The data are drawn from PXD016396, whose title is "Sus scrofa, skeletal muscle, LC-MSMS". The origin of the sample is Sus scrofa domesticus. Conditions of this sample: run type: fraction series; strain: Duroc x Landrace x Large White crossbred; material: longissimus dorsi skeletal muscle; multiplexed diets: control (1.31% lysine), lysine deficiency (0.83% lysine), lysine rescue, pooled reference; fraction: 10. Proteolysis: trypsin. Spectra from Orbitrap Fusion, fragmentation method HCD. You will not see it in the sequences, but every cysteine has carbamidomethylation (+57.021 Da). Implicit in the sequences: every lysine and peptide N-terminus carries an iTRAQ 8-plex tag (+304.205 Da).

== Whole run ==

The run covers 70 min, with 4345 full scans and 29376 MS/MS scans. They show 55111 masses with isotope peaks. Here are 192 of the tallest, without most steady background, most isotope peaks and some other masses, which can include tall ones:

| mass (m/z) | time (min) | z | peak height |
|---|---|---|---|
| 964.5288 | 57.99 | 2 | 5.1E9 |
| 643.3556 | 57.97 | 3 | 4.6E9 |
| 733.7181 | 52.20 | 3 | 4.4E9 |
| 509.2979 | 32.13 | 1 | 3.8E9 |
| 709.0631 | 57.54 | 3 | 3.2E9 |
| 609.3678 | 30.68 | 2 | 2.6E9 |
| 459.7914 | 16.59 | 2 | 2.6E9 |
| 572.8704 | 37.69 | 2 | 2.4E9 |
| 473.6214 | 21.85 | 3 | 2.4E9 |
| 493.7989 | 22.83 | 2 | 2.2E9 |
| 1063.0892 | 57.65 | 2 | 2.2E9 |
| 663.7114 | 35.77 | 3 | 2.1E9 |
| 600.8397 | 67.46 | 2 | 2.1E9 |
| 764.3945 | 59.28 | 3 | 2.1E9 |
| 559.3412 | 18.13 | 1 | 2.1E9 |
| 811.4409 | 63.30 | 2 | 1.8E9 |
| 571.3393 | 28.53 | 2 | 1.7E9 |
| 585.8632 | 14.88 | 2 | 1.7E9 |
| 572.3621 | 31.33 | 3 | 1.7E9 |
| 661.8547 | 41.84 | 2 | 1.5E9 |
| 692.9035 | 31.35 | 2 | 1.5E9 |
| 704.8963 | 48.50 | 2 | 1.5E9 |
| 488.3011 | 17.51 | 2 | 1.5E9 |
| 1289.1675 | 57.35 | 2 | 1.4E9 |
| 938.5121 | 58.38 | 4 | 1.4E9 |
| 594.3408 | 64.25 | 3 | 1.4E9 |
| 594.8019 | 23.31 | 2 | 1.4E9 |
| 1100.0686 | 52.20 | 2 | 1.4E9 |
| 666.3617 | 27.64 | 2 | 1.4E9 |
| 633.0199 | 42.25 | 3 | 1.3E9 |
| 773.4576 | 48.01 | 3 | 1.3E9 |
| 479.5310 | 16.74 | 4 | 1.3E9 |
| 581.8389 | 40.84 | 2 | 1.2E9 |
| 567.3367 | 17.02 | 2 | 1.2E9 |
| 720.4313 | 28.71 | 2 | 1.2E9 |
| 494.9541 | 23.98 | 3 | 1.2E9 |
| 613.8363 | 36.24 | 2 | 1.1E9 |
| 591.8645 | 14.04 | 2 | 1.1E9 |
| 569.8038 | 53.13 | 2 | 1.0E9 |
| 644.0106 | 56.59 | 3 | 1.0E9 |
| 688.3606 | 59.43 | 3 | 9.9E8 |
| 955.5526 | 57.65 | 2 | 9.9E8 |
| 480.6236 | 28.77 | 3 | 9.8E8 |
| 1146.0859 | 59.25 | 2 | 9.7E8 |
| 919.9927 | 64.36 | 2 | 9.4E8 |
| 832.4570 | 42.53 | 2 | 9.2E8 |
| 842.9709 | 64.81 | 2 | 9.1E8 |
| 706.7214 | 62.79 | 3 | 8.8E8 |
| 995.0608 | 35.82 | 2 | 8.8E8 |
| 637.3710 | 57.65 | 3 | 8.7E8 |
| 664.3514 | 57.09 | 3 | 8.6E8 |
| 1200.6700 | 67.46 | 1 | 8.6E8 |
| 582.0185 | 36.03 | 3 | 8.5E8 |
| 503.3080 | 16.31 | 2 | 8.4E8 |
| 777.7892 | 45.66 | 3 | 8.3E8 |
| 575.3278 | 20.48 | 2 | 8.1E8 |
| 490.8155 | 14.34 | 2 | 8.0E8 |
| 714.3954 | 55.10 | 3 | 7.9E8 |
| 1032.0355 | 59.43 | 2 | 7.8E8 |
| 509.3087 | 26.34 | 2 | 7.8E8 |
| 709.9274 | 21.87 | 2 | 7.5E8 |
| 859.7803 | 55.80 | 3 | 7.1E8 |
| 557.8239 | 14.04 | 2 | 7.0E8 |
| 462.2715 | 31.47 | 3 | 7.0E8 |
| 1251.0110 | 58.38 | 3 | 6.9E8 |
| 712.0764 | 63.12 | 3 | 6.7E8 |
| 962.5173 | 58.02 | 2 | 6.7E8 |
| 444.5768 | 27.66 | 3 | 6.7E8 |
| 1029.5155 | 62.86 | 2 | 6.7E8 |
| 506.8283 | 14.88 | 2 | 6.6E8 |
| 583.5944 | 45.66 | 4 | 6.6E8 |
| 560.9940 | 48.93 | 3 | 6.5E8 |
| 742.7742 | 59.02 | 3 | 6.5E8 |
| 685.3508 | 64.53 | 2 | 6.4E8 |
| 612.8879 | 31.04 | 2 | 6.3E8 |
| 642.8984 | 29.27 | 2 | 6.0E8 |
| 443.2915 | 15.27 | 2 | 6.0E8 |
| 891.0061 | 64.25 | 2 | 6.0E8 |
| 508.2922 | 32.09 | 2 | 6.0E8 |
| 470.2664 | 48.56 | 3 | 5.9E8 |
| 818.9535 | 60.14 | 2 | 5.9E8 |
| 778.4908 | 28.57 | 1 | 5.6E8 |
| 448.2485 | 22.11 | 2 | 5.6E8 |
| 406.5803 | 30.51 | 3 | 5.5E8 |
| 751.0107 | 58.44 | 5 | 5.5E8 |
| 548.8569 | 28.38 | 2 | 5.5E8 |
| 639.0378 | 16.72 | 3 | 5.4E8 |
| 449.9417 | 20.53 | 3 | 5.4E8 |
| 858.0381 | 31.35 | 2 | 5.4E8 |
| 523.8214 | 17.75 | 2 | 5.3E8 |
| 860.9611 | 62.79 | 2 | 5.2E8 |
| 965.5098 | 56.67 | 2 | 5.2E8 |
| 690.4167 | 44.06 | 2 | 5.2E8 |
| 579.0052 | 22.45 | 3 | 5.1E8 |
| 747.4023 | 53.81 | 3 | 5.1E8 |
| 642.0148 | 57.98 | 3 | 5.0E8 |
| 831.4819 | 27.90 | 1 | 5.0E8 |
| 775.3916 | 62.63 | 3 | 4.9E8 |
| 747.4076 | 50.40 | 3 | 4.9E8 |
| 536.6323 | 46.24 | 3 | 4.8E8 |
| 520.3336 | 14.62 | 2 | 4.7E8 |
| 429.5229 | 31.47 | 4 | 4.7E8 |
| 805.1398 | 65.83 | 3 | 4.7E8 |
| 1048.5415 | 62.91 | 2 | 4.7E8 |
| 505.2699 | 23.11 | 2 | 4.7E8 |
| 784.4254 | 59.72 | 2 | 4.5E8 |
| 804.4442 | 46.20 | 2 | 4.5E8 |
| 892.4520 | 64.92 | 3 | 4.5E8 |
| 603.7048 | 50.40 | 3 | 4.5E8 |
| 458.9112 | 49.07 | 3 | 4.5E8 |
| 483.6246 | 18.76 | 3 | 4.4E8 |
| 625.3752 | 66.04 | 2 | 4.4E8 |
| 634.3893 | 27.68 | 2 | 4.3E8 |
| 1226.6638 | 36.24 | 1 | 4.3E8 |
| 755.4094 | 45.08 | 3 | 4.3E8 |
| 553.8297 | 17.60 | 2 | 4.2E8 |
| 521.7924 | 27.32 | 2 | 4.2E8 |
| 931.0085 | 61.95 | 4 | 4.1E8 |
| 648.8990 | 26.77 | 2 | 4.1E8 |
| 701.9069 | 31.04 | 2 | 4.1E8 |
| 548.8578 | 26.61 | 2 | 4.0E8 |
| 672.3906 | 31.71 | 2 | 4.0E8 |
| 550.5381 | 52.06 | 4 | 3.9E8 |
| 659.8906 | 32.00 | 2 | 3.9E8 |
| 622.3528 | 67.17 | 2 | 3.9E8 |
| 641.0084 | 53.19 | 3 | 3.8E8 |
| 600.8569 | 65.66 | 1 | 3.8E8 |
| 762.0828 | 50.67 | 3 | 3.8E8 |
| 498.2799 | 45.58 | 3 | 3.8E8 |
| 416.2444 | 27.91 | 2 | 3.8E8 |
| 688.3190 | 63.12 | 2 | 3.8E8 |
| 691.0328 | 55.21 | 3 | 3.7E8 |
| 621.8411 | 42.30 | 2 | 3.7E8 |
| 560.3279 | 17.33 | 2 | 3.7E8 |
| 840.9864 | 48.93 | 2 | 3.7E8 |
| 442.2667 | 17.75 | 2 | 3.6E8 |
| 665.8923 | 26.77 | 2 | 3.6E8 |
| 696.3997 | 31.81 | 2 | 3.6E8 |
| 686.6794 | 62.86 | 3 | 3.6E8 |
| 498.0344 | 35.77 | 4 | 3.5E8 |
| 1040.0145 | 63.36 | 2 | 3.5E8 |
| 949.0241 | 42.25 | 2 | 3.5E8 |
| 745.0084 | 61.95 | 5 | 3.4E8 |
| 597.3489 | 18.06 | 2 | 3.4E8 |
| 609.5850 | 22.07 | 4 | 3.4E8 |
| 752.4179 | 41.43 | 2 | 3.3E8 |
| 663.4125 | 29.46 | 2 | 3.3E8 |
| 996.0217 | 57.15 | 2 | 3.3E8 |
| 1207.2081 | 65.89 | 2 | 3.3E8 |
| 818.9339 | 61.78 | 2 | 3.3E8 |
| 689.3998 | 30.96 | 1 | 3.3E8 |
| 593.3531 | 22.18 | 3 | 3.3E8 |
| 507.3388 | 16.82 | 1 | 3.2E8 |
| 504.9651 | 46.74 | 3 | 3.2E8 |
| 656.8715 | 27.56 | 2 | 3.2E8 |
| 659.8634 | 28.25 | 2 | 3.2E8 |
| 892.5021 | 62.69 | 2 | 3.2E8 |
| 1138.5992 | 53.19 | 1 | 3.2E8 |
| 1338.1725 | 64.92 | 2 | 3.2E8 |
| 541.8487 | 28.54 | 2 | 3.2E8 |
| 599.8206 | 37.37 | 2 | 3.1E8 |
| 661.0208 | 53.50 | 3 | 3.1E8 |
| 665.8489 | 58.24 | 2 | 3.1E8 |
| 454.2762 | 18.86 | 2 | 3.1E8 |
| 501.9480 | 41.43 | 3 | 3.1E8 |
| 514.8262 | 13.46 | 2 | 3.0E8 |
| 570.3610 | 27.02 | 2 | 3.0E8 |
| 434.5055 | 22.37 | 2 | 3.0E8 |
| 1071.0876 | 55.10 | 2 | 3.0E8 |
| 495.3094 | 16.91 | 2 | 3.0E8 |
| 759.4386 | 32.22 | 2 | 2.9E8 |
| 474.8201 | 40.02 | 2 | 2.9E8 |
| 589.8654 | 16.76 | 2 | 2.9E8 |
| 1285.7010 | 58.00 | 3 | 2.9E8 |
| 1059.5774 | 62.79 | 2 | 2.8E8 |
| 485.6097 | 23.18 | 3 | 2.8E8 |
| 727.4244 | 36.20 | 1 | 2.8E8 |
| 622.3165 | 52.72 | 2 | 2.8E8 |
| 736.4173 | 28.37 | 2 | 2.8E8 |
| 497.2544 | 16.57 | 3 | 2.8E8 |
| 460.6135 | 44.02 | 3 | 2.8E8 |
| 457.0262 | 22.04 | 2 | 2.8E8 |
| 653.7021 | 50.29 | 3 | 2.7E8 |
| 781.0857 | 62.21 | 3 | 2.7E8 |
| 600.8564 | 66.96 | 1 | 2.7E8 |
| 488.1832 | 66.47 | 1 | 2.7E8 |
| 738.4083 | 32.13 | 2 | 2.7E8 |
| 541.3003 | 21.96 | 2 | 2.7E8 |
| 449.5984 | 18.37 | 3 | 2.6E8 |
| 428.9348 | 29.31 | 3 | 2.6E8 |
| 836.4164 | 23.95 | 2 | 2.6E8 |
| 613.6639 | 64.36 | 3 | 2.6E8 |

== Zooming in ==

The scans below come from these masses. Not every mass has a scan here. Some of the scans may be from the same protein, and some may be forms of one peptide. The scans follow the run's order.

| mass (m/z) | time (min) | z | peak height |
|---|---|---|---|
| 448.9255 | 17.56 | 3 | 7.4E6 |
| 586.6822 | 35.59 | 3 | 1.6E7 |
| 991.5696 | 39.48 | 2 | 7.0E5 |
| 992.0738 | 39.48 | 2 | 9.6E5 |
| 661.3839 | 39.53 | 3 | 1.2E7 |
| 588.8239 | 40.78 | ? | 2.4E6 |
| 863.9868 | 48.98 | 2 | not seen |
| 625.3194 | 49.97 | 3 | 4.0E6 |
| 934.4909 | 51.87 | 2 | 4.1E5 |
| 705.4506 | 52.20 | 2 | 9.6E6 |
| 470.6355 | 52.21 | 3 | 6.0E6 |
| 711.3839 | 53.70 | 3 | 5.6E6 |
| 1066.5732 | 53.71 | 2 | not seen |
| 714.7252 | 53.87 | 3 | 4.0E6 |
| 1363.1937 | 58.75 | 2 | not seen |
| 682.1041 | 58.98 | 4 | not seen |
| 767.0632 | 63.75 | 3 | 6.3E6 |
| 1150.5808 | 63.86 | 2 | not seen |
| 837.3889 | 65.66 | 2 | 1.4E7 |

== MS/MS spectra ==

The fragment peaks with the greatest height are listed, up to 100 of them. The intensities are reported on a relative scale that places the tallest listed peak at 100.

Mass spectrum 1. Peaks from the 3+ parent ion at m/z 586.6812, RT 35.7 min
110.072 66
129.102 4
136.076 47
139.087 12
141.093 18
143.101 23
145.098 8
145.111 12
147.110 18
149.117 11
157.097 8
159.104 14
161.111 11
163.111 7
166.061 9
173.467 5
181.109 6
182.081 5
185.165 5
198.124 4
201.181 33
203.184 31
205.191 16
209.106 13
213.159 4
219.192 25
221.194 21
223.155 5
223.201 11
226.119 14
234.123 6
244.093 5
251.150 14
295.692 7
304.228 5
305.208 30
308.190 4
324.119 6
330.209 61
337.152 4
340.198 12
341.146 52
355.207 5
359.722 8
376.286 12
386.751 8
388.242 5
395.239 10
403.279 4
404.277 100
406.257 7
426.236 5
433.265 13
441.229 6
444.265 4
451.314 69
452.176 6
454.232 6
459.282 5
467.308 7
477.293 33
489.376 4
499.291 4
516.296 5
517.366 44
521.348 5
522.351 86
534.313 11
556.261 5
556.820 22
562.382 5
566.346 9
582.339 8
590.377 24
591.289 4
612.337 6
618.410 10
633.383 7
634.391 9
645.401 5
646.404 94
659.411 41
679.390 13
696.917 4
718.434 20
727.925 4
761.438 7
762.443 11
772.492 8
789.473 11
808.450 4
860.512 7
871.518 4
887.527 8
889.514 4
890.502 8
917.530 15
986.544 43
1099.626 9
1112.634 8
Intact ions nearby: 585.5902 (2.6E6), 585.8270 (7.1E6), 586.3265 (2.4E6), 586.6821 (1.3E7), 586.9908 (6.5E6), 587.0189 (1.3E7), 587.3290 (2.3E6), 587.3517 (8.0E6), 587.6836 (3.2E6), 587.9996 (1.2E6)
Matched peaks:
451.314,y1
522.351,y2
659.411,y3
330.209,y3^2
772.492,y4
386.751,y4^2
887.527,y5
444.265,y5^2
1112.634,y7
556.820,y7^2
404.277,b1
517.366,b2
646.404,b3
871.518,b5
986.544,b6
1099.626,b7
499.291,y6-H2O^2
612.337,y8-H2O^2
376.286,a1
618.410,a3
198.124,int PQ-CO
223.155,int IH-CO
226.119,int PQ
244.093,int QD
251.150,int IH
341.146,int PQD
591.289,int PQDIH
110.072,Imm-H
Shortlist:
1. VIEPQDIHAK | 99%

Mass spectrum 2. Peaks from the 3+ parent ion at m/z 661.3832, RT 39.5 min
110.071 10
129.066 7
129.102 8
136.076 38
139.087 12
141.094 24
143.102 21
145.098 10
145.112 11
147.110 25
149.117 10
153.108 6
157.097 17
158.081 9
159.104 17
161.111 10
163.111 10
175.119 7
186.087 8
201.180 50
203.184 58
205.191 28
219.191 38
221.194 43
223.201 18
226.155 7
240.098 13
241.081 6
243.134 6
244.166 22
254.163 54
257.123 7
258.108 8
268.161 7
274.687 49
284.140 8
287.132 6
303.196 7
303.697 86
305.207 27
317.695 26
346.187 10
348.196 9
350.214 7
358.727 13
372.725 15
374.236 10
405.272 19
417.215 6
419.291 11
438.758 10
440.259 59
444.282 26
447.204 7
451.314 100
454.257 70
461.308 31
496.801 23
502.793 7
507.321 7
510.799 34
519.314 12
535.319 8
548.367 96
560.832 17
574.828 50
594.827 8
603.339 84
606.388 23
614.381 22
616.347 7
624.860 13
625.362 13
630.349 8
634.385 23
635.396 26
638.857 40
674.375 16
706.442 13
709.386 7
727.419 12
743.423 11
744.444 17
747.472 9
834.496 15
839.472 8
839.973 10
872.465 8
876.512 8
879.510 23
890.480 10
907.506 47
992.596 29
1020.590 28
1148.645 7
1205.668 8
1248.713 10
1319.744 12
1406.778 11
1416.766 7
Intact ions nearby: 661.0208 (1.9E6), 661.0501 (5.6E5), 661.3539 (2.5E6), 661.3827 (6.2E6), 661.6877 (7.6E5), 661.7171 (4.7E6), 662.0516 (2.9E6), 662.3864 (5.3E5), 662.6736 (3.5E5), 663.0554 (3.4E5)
Matched peaks:
451.314,y1
548.367,y2
274.687,y2^2
635.396,y3
706.442,y4
834.496,y6
461.308,b1
744.444,b3
372.725,b3^2
907.506,b4
454.257,b4^2
1020.590,b5
510.799,b5^2
1148.645,b6
574.828,b6^2
1205.668,b7
603.339,b7^2
638.857,b8^2
674.375,b9^2
1406.778,y10-H2O
727.419,b3-NH3
890.480,b4-NH3
594.827,b7-NH3^2
630.349,b8-NH3^2
1416.766,b10-H2O
879.510,a4
992.596,a5
129.066,int GA
186.087,int QG
257.123,int QGA
284.140,int PW
287.132,int GAAS
447.204,int PWY
136.076,Imm-Y
Shortlist:
1. RPWYIQGAASPK | 99%

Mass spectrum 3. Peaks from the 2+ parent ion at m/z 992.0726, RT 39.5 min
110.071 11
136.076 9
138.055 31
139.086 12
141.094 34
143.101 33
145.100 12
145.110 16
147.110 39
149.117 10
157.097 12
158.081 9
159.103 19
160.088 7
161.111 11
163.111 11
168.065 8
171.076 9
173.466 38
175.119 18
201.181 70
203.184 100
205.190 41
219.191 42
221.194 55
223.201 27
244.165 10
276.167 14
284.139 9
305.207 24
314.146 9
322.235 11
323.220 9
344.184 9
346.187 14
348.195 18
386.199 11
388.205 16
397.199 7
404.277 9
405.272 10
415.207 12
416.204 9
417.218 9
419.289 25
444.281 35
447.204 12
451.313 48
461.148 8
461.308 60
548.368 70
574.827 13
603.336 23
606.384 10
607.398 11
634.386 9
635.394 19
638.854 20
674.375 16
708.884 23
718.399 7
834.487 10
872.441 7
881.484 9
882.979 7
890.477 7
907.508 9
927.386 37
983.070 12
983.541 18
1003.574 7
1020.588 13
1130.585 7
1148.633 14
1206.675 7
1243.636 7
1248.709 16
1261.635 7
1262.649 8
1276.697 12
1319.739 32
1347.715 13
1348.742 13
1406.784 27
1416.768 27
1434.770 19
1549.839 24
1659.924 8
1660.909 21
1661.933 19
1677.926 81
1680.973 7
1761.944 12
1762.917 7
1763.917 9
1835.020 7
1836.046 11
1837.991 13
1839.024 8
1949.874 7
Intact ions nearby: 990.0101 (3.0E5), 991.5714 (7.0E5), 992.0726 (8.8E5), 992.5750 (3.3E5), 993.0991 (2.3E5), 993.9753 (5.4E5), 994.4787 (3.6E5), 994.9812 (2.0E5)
Matched peaks:
451.313,y1
548.368,y2
635.394,y3
834.487,y6
461.308,b1
907.508,b4
1020.588,b5
1148.633,b6
574.827,b6^2
603.336,b7^2
1276.697,b8
638.854,b8^2
1347.715,b9
674.375,b9^2
1434.770,b10
1406.784,y10-H2O
890.477,b4-NH3
1003.574,b5-NH3
1416.768,b10-H2O
708.884,b10-H2O^2
1248.709,a8
1319.739,a9
983.070,prec-NH3^2
136.076,Imm-Y
Shortlist:
1. RPWYIQGAASPK selected as M+1 | 99%

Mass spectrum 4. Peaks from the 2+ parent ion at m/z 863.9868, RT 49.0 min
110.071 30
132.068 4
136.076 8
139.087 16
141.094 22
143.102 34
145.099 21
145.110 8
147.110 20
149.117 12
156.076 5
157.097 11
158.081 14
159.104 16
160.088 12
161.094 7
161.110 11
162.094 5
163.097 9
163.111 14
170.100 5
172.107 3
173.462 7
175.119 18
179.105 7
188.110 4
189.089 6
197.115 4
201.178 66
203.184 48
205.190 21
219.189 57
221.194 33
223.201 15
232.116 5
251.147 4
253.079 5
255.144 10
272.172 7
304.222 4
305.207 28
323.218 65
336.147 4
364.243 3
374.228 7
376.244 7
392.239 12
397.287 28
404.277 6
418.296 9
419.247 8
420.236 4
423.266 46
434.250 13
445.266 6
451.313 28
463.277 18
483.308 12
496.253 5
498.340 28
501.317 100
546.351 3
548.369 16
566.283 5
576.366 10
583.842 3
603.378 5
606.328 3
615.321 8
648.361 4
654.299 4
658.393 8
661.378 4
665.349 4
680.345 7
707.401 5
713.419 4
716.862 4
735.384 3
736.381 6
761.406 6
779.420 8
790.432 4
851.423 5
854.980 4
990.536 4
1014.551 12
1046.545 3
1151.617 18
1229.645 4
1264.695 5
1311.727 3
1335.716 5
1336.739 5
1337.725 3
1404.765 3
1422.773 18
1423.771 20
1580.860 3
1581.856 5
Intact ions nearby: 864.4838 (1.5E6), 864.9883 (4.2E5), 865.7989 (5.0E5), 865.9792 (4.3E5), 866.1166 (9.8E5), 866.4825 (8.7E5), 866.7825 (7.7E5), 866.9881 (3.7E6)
Matched peaks:
175.119,y1
272.172,y2
498.340,y4
1014.551,y9
1151.617,y10
1264.695,y11
1335.716,y12
392.239,b1
463.277,b2
576.366,b3
713.419,b4
1229.645,b9
615.321,b9^2
255.144,y2-NH3
445.266,b2-H2O
606.328,b9-H2O^2
364.243,a1
548.369,a3
854.980,prec-H2O^2
110.071,Imm-H
Shortlist:
1. SAIHSNISDLLPR | 99%

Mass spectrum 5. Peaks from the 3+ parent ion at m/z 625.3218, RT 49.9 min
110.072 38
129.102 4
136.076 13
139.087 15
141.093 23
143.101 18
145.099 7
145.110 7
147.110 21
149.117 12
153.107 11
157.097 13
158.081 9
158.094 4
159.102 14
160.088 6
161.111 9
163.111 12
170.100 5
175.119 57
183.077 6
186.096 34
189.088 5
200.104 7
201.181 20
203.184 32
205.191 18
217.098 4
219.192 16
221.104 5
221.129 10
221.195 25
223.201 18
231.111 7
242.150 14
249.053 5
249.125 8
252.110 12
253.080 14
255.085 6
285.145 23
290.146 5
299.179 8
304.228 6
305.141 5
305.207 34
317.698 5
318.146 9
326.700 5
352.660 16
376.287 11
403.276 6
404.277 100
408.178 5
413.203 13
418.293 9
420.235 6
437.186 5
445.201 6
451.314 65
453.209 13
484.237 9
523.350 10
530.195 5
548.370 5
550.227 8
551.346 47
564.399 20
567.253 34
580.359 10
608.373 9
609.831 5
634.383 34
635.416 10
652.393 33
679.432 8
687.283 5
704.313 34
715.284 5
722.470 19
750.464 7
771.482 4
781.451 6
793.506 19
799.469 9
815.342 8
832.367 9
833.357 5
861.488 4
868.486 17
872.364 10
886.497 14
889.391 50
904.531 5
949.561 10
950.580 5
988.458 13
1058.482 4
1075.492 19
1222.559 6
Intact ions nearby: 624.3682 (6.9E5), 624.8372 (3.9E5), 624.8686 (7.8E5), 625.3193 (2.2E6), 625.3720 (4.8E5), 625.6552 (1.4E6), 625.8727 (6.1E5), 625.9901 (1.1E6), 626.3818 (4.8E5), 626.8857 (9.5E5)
Matched peaks:
175.119,y1
290.146,y2
453.209,y3
567.253,y4
704.313,y5
352.660,y5^2
832.367,y6
889.391,y7
445.201,y7^2
988.458,y8
1075.492,y9
1222.559,y10
404.277,b1
551.346,b2
652.393,b3
799.469,b4
886.497,b5
158.094,y1-NH3
550.227,y4-NH3
687.283,y5-NH3
815.342,y6-NH3
408.178,y6-NH3^2
872.364,y7-NH3
634.383,b3-H2O
781.451,b4-H2O
868.486,b5-H2O
376.287,a1
523.350,a2
129.102,int VG-CO
157.097,int VG
221.129,int FT-CO
231.111,int FT-H2O
249.125,int FT
252.110,int HN
437.186,int GQHN
530.195,int HNYD
110.072,Imm-H
136.076,Imm-Y
Shortlist:
1. VFTFSVGQHNYDR | 99%

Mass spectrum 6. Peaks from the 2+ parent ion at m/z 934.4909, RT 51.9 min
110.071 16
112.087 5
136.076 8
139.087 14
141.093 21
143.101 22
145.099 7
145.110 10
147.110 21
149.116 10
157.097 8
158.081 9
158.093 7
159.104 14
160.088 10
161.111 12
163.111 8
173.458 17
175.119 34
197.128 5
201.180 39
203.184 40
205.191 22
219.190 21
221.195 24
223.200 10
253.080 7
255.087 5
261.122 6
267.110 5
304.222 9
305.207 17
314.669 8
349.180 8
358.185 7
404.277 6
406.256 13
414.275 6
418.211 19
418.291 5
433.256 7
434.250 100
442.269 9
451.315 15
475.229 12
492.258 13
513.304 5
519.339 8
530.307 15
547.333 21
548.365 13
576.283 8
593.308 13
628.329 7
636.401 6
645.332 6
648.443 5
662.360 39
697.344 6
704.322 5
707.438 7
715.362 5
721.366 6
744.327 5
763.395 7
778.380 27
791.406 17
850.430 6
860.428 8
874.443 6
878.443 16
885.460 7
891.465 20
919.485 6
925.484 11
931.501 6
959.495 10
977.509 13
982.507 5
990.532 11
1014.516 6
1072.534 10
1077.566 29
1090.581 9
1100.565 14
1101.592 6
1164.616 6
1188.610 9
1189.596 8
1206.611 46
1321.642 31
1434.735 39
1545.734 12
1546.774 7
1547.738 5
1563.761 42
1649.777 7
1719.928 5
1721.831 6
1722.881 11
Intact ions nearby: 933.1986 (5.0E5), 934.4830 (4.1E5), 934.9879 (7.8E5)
Matched peaks:
175.119,y1
492.258,y4
593.308,y5
721.366,y6
778.380,y7
891.465,y8
990.532,y9
1077.566,y10
1206.611,y11
1321.642,y12
1434.735,y13
434.250,b1
547.333,b2
662.360,b3
791.406,b4
878.443,b5
977.509,b6
1090.581,b7
158.093,y1-NH3
418.211,y3-NH3
475.229,y4-NH3
576.283,y5-NH3
874.443,y8-NH3
1188.610,y11-H2O
1189.596,y11-NH3
860.428,b5-H2O
959.495,b6-H2O
406.256,a1
519.339,a2
925.484,prec-H2O^2
261.122,int PY
112.087,Imm-R-NH3
136.076,Imm-Y
Shortlist:
1. EIDESVLGQTGPYR | 99%

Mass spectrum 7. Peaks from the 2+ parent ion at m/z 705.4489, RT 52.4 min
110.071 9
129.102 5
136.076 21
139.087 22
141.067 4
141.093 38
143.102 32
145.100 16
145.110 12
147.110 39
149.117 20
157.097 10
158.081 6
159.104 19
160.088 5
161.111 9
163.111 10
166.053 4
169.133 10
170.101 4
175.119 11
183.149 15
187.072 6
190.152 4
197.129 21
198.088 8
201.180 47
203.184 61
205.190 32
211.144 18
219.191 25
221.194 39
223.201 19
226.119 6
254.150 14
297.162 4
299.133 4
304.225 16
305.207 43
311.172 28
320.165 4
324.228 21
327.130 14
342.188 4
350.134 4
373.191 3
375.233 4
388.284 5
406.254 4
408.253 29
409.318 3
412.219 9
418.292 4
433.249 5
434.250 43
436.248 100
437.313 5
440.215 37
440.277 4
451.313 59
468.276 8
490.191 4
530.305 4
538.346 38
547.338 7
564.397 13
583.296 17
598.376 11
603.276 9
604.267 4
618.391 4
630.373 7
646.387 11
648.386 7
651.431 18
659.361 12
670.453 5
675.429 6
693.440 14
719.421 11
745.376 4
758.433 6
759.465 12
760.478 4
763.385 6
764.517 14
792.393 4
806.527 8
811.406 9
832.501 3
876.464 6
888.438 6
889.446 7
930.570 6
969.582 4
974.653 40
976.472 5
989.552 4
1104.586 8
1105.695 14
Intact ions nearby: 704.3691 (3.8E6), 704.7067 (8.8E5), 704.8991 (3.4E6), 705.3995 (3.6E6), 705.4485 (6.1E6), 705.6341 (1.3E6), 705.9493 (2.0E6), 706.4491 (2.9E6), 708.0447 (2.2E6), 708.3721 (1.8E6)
Matched peaks:
451.313,y1
538.346,y2
651.431,y3
764.517,y4
974.653,y6
436.248,b1
646.387,b3
759.465,b4
408.253,a1
618.391,a3
324.228,int PIL
437.313,int PILI
Shortlist:
1. MPILISK | 95%
Further peaks fit a co-eluting peptide: EPQVYTLSPSAEELSR, charge 3, m/z 704.04; its peaks: y1 175.119, y3 375.233, b3 659.361, b4 758.433, y8 888.438

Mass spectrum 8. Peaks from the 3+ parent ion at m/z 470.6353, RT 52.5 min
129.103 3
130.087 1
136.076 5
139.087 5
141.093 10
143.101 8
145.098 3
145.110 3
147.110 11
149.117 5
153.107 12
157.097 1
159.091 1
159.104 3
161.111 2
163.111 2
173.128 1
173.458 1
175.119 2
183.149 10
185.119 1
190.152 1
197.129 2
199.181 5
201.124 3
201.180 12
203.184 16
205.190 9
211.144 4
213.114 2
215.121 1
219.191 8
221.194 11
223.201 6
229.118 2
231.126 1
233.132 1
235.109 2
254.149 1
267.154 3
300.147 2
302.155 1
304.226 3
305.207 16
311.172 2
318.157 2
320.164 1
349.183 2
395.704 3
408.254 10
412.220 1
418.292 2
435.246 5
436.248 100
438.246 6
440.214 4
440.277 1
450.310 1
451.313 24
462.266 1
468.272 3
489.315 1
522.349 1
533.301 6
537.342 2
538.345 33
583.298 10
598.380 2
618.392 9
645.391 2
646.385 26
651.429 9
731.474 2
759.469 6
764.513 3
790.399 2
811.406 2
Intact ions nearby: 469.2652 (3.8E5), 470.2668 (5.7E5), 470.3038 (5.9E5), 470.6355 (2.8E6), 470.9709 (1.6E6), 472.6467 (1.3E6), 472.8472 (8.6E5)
Same neutral mass as scan 7, in a different charge state and at about the same time. Shared peaks include that scan's b1, b3, b4, y1, y2, y3 and y4.
Matched peaks:
451.313,y1
538.345,y2
651.429,y3
764.513,y4
436.248,b1
533.301,b2
646.385,b3
759.469,b4
408.254,a1
618.392,a3
731.474,a4
183.149,int PI-CO
211.144,int PI
Shortlist:
1. MPILISK | 99%

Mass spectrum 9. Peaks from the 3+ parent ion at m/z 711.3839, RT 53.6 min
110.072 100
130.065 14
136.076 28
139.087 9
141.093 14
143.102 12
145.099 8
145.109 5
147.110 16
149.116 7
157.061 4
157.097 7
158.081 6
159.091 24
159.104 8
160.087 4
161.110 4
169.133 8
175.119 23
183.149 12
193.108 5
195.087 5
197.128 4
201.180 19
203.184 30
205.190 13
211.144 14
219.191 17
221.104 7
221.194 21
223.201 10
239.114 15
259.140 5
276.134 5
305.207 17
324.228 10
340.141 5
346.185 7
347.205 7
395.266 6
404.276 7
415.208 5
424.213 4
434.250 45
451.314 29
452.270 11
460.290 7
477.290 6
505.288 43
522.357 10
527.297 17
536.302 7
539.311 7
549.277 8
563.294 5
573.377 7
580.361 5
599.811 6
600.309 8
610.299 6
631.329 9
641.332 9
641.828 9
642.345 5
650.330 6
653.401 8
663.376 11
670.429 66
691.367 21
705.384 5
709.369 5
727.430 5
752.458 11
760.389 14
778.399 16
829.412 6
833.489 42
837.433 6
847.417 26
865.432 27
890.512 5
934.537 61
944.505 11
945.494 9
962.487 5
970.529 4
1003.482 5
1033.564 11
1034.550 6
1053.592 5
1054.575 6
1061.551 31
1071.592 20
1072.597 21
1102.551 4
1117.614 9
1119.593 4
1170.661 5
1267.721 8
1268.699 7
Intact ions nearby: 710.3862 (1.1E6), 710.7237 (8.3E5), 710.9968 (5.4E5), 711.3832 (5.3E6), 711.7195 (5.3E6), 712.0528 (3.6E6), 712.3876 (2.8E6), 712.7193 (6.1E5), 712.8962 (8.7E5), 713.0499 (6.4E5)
Matched peaks:
175.119,y1
347.205,y3
460.290,y4
573.377,y5
670.429,y6
833.489,y7
934.537,y8
1071.592,y9
536.302,y9^2
1170.661,y10
1267.721,y11
434.250,b1
505.288,b2
691.367,b3
778.399,b4
865.432,b5
962.487,b6
1061.551,b7
599.811,b8^2
650.330,b9^2
259.140,y2-NH3
653.401,y6-NH3
1053.592,y9-H2O
1054.575,y9-NH3
527.297,y9-H2O^2
760.389,b4-H2O
847.417,b5-H2O
641.332,b9-H2O^2
970.529,b15-H2O^2
477.290,a2
663.376,a3
1033.564,a7
705.384,prec-H2O^3
169.133,int PV-CO
183.149,int PL-CO
197.128,int PV
211.144,int PL
221.104,int HT-H2O
239.114,int HT
324.228,int PLL
395.266,int PLLA
110.072,Imm-H
136.076,Imm-Y
159.091,Imm-W
600.309,b8^2 M+1
641.828,b9-H2O^2 M+1
1072.597,y9 M+1
Shortlist:
1. EAWSSPVHTYPLLATR | 99%

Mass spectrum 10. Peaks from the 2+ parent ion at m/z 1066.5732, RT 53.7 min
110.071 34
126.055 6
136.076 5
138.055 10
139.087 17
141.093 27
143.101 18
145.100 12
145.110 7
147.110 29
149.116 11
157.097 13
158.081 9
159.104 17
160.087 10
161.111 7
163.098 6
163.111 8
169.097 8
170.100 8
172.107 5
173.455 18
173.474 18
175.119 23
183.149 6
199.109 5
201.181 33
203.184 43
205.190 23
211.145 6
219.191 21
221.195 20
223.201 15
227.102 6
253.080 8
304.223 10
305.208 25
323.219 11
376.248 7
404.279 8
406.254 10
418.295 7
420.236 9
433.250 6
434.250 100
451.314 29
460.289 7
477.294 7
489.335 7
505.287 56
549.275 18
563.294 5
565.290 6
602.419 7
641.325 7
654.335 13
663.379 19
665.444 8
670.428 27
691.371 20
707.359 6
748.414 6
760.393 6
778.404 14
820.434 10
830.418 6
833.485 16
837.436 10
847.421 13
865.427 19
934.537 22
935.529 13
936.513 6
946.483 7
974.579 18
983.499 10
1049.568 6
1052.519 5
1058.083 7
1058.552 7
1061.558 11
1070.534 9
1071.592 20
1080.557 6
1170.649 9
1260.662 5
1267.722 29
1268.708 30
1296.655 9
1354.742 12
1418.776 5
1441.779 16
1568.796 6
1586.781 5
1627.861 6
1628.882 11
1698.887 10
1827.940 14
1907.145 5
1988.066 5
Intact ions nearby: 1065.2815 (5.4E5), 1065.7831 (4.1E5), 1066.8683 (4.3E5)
The same neutral mass as scan 9, at another charge and at about the same time. Shared peaks include scan 9's y1, y4, y6, y7, y8, y9, y10 and y11.
Matched peaks:
175.119,y1
460.289,y4
670.428,y6
833.485,y7
934.537,y8
1071.592,y9
1170.649,y10
1267.722,y11
1354.742,y12
1441.779,y13
1627.861,y14
1698.887,y15
434.250,b1
505.287,b2
691.371,b3
778.404,b4
865.427,b5
1061.558,b7
760.393,b4-H2O
847.421,b5-H2O
641.325,b9-H2O^2
406.254,a1
477.294,a2
663.379,a3
837.436,a5
110.071,Imm-H
136.076,Imm-Y
Shortlist:
1. EAWSSPVHTYPLLATR | 99%

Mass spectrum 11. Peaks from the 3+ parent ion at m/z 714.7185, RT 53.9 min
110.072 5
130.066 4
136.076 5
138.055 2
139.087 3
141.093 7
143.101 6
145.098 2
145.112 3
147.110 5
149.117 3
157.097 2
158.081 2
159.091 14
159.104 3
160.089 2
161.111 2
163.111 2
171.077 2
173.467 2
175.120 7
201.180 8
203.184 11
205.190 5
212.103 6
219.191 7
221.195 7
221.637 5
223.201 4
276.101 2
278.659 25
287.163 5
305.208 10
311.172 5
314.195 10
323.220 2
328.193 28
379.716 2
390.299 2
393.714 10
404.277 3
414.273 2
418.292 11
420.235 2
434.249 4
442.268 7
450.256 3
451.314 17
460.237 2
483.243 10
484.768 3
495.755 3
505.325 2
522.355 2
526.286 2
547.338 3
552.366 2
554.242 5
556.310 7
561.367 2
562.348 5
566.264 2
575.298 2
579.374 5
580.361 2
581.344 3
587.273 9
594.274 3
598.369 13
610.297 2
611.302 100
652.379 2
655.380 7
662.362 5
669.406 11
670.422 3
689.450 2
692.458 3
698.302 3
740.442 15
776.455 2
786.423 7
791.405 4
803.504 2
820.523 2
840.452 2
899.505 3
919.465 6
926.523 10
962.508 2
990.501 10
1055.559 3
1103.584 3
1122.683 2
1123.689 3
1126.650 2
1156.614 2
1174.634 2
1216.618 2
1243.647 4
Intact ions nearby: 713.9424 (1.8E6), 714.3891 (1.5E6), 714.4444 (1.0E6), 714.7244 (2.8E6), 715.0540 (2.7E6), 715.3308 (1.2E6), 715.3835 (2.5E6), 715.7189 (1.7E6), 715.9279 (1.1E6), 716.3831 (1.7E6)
Matched peaks:
175.120,y1
598.369,y5
669.406,y6
740.442,y7
926.523,y8
1055.559,y9
1156.614,y10
1243.647,y11
442.268,b1
221.637,b1^2
556.310,b2
278.659,b2^2
655.380,b3
328.193,b3^2
786.423,b4
393.714,b4^2
899.505,b5
450.256,b5^2
1216.618,b8
581.344,y5-NH3
652.379,y6-NH3
484.768,b6-H2O^2
919.465,b14-NH3^2
414.273,a1
311.172,int PNV
110.072,Imm-H
159.091,Imm-W
Shortlist:
1. HNVMISTEWAAPNVLR | 99%
Further peaks fit a co-eluting peptide: IEDEQALAM[Oxidation]QLQK, charge 3, m/z 714.40; its peaks: y1 451.314, b2 547.338, y2 579.374, b3 662.362, y3 692.458, b4 791.405, b6 990.501, b7 1103.584

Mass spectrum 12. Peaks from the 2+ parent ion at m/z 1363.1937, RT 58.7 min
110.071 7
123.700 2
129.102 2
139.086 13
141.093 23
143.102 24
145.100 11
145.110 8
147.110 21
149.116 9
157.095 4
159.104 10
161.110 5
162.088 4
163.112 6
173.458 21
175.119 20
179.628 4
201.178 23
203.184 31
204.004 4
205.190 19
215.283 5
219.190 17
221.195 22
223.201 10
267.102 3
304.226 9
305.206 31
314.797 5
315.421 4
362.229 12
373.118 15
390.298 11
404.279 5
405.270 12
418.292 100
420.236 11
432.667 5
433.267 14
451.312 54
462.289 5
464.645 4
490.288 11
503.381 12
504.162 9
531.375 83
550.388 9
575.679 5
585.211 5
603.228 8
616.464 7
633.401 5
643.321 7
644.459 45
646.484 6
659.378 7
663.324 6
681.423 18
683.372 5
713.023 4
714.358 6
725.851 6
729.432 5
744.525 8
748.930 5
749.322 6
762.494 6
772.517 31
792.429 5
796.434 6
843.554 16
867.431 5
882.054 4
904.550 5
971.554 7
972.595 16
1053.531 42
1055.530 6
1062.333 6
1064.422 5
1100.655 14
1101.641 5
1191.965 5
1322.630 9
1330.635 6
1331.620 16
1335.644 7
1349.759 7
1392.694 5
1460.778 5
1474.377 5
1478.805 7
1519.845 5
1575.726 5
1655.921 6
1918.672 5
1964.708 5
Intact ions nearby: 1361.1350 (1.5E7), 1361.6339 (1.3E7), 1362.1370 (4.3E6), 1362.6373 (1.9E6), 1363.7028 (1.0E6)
Matched peaks:
451.312,y1
550.388,y2
681.423,y3
1053.531,y6
1322.630,y9
418.292,b1
531.375,b2
644.459,b3
772.517,b4
843.554,b5
972.595,b6
1100.655,b7
1460.778,b11
390.298,a1
503.381,a2
616.464,a3
744.525,a4
Shortlist:
1. LLIQAEQTSDGPDPCDMVK | 99%

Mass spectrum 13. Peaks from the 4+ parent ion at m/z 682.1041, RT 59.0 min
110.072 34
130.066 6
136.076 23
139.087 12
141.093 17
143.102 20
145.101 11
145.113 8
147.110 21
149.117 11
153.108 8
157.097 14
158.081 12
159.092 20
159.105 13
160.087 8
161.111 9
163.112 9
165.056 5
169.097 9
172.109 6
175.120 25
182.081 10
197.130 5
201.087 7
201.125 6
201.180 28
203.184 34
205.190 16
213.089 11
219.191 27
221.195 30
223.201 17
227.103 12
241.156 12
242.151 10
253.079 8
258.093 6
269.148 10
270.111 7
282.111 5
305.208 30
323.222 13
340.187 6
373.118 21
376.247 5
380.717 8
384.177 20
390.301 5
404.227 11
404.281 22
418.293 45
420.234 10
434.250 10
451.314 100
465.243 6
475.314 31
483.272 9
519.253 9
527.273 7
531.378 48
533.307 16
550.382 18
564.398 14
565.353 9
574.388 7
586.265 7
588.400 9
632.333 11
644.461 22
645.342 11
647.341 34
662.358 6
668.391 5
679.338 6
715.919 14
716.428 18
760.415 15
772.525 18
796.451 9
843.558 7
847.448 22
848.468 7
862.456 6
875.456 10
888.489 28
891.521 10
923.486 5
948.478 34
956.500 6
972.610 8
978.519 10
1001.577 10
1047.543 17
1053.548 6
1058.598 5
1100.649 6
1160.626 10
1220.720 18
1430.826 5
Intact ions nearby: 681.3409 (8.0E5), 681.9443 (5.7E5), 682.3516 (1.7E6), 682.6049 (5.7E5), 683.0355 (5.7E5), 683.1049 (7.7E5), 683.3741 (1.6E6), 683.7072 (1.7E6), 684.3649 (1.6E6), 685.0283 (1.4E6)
Same neutral mass as scan 12, in a different charge state and at about the same time. The peaks in common include scan 12's b3, b4, b5, b6, b7, y1, y2 and y6.
Matched peaks:
451.314,y1
550.382,y2
796.451,y4
956.500,y5
1053.548,y6
527.273,y6^2
418.293,b1
531.378,b2
644.461,b3
772.525,b4
843.558,b5
972.610,b6
1100.649,b7
390.301,a1
373.118,int DPC
Shortlist:
1. LLIQAEQTSDGPDPCDMVK | 99%

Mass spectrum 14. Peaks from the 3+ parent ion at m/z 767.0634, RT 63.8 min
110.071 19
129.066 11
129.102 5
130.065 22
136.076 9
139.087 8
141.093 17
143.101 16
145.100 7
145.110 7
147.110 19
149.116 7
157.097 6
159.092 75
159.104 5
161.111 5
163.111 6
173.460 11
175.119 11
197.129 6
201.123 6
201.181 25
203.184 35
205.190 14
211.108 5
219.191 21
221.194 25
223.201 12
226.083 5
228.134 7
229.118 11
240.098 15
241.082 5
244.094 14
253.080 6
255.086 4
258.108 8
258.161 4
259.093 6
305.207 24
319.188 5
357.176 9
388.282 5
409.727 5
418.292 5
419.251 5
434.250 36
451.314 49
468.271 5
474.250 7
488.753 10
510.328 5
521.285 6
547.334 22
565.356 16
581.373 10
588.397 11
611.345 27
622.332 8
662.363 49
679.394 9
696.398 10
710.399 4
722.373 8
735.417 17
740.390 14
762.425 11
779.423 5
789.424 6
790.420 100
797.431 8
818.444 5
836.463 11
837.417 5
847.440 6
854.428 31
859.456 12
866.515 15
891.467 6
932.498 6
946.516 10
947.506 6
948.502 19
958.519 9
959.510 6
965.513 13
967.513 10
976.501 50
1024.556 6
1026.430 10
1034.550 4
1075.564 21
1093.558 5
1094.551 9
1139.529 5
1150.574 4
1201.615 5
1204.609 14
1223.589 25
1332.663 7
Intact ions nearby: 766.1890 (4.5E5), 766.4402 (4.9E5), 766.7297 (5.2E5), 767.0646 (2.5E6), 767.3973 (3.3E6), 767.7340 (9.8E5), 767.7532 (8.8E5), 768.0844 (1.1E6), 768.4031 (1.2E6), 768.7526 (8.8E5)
Matched peaks:
451.314,y1
611.345,y2
740.390,y3
854.428,y4
967.513,y5
434.250,b1
547.334,b2
662.363,b3
790.420,b4
976.501,b5
1075.564,b6
1204.609,b7
1332.663,b8
722.373,y3-H2O
762.425,a4
948.502,a5
357.176,int LDQ
159.092,Imm-W
Shortlist:
1. ELDQWVEQLNECK | 99%
Further peaks fit a co-eluting peptide: SETITEEELVGLMNK, charge 3, m/z 767.75; its peaks: b2 521.285, y2 565.356, b3 622.332, y3 696.398, b4 735.417, b5 836.463, b7 1094.551, b8 1223.589

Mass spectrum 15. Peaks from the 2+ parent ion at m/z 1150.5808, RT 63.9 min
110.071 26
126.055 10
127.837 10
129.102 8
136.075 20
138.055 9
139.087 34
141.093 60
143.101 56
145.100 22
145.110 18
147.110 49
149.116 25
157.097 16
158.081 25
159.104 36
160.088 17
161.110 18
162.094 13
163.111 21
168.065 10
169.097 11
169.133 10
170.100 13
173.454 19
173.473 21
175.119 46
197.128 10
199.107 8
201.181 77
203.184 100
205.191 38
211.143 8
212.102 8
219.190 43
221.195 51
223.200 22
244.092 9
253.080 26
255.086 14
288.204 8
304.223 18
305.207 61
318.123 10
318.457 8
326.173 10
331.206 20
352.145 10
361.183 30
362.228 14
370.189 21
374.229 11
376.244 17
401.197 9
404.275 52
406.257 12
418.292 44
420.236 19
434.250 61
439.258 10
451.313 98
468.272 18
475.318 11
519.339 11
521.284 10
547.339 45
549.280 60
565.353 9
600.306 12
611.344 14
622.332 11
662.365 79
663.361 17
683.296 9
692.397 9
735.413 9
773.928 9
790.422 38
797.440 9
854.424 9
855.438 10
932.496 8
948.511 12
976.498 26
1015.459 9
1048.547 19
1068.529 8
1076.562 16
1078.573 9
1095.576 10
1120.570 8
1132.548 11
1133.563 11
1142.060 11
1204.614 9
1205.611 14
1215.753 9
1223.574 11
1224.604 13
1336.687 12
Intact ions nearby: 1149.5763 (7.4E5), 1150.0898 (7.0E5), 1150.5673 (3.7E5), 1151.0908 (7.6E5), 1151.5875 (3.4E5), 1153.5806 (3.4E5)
Matched peaks:
451.313,y1
611.344,y2
854.424,y4
1095.576,y6
1224.604,y7
434.250,b1
547.339,b2
662.365,b3
790.422,b4
976.498,b5
1204.614,b7
406.257,a1
519.339,a2
1205.611,b7 M+1
Shortlist:
1. ELDQWVEQLNECK selected as M+1 | 90%

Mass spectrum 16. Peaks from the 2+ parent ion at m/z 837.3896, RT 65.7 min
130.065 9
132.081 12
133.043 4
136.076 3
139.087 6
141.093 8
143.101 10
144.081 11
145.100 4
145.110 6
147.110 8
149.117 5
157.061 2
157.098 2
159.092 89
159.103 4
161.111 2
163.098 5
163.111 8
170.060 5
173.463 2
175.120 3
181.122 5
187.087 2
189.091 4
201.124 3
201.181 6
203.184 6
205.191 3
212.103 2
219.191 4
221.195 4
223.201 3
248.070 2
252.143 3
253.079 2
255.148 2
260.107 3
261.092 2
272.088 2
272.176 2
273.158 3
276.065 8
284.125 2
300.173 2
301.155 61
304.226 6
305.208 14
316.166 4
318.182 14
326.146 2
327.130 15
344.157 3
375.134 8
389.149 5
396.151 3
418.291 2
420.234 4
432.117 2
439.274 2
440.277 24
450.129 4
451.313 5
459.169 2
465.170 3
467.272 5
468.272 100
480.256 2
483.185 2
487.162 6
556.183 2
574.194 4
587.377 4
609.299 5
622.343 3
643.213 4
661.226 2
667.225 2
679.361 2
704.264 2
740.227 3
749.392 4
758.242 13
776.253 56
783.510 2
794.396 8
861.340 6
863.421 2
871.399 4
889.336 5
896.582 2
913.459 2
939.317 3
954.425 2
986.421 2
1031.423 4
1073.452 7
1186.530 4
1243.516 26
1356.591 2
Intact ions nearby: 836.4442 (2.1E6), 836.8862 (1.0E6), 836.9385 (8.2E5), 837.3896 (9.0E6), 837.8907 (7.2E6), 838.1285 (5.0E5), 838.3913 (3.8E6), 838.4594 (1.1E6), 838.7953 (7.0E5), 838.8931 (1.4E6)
Matched peaks:
318.182,y2
468.272,b1
622.343,b3
679.361,b4
794.396,b5
954.425,b6
1243.516,b9
1356.591,b10
440.277,a1
212.103,int PGG
327.130,int PGGD
450.129,int DCSS
133.043,Imm-C(cam)
136.076,Imm-Y
159.092,Imm-W
305.208,tag ion
Shortlist:
1. YPGGDCSSDIWL | 99%

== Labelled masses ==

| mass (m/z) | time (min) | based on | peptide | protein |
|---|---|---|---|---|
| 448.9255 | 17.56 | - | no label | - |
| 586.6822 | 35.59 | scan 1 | VIEPQDIHAK | SELENBP1 |
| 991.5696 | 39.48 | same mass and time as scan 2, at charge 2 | RPWYIQGAASPK | CACNA2D1 |
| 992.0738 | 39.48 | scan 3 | RPWYIQGAASPK selected as M+1 | CACNA2D1 |
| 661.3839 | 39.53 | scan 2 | RPWYIQGAASPK | CACNA2D1 |
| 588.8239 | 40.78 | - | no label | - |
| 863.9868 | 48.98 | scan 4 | SAIHSNISDLLPR | Beta-1-syntrophin (A0A4X1T530) |
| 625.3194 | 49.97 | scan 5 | VFTFSVGQHNYDR | CACNA2D1 |
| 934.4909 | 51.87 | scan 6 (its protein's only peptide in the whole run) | EIDESVLGQTGPYR | TIMM44 (rests on one peptide) |
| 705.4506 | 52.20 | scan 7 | MPILISK | Beta-1-syntrophin (A0A4X1T530) |
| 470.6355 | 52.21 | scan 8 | MPILISK | Beta-1-syntrophin (A0A4X1T530) |
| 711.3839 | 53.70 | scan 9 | EAWSSPVHTYPLLATR | Beta-1-syntrophin (A0A4X1T530) |
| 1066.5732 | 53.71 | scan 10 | EAWSSPVHTYPLLATR | Beta-1-syntrophin (A0A4X1T530) |
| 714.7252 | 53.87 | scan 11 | HNVMISTEWAAPNVLR | SELENBP1 |
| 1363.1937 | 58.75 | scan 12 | LLIQAEQTSDGPDPCDMVK | CACNA2D1 |
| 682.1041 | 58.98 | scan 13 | LLIQAEQTSDGPDPCDMVK | CACNA2D1 |
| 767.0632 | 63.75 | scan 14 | ELDQWVEQLNECK | a variant or close relative of PPP2CA |
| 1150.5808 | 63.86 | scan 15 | ELDQWVEQLNECK selected as M+1 | a variant or close relative of PPP2CA |
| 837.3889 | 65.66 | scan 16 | YPGGDCSSDIWL | SELENBP1 |

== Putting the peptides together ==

- Scans 1, 11 and 16: 3 peptides of Methanethiol oxidase (SELENBP1, A0A8D1G709). These scans cover residues 130-139, 205-220 and 502-513 of its 513 residues.
- Scans 2, 3, 5, 12 and 13: 3 peptides of Calcium voltage-gated channel auxiliary subunit alpha2delta 1 (CACNA2D1, A0A4X1SL12). These scans cover residues 241-252, 384-396 and 1037-1055 of its 1110 residues.
- Scans 4, 7, 8, 9 and 10: 3 peptides of Beta-1-syntrophin (A0A4X1T530). These scans cover residues 138-144, 295-307 and 368-383 of its 542 residues.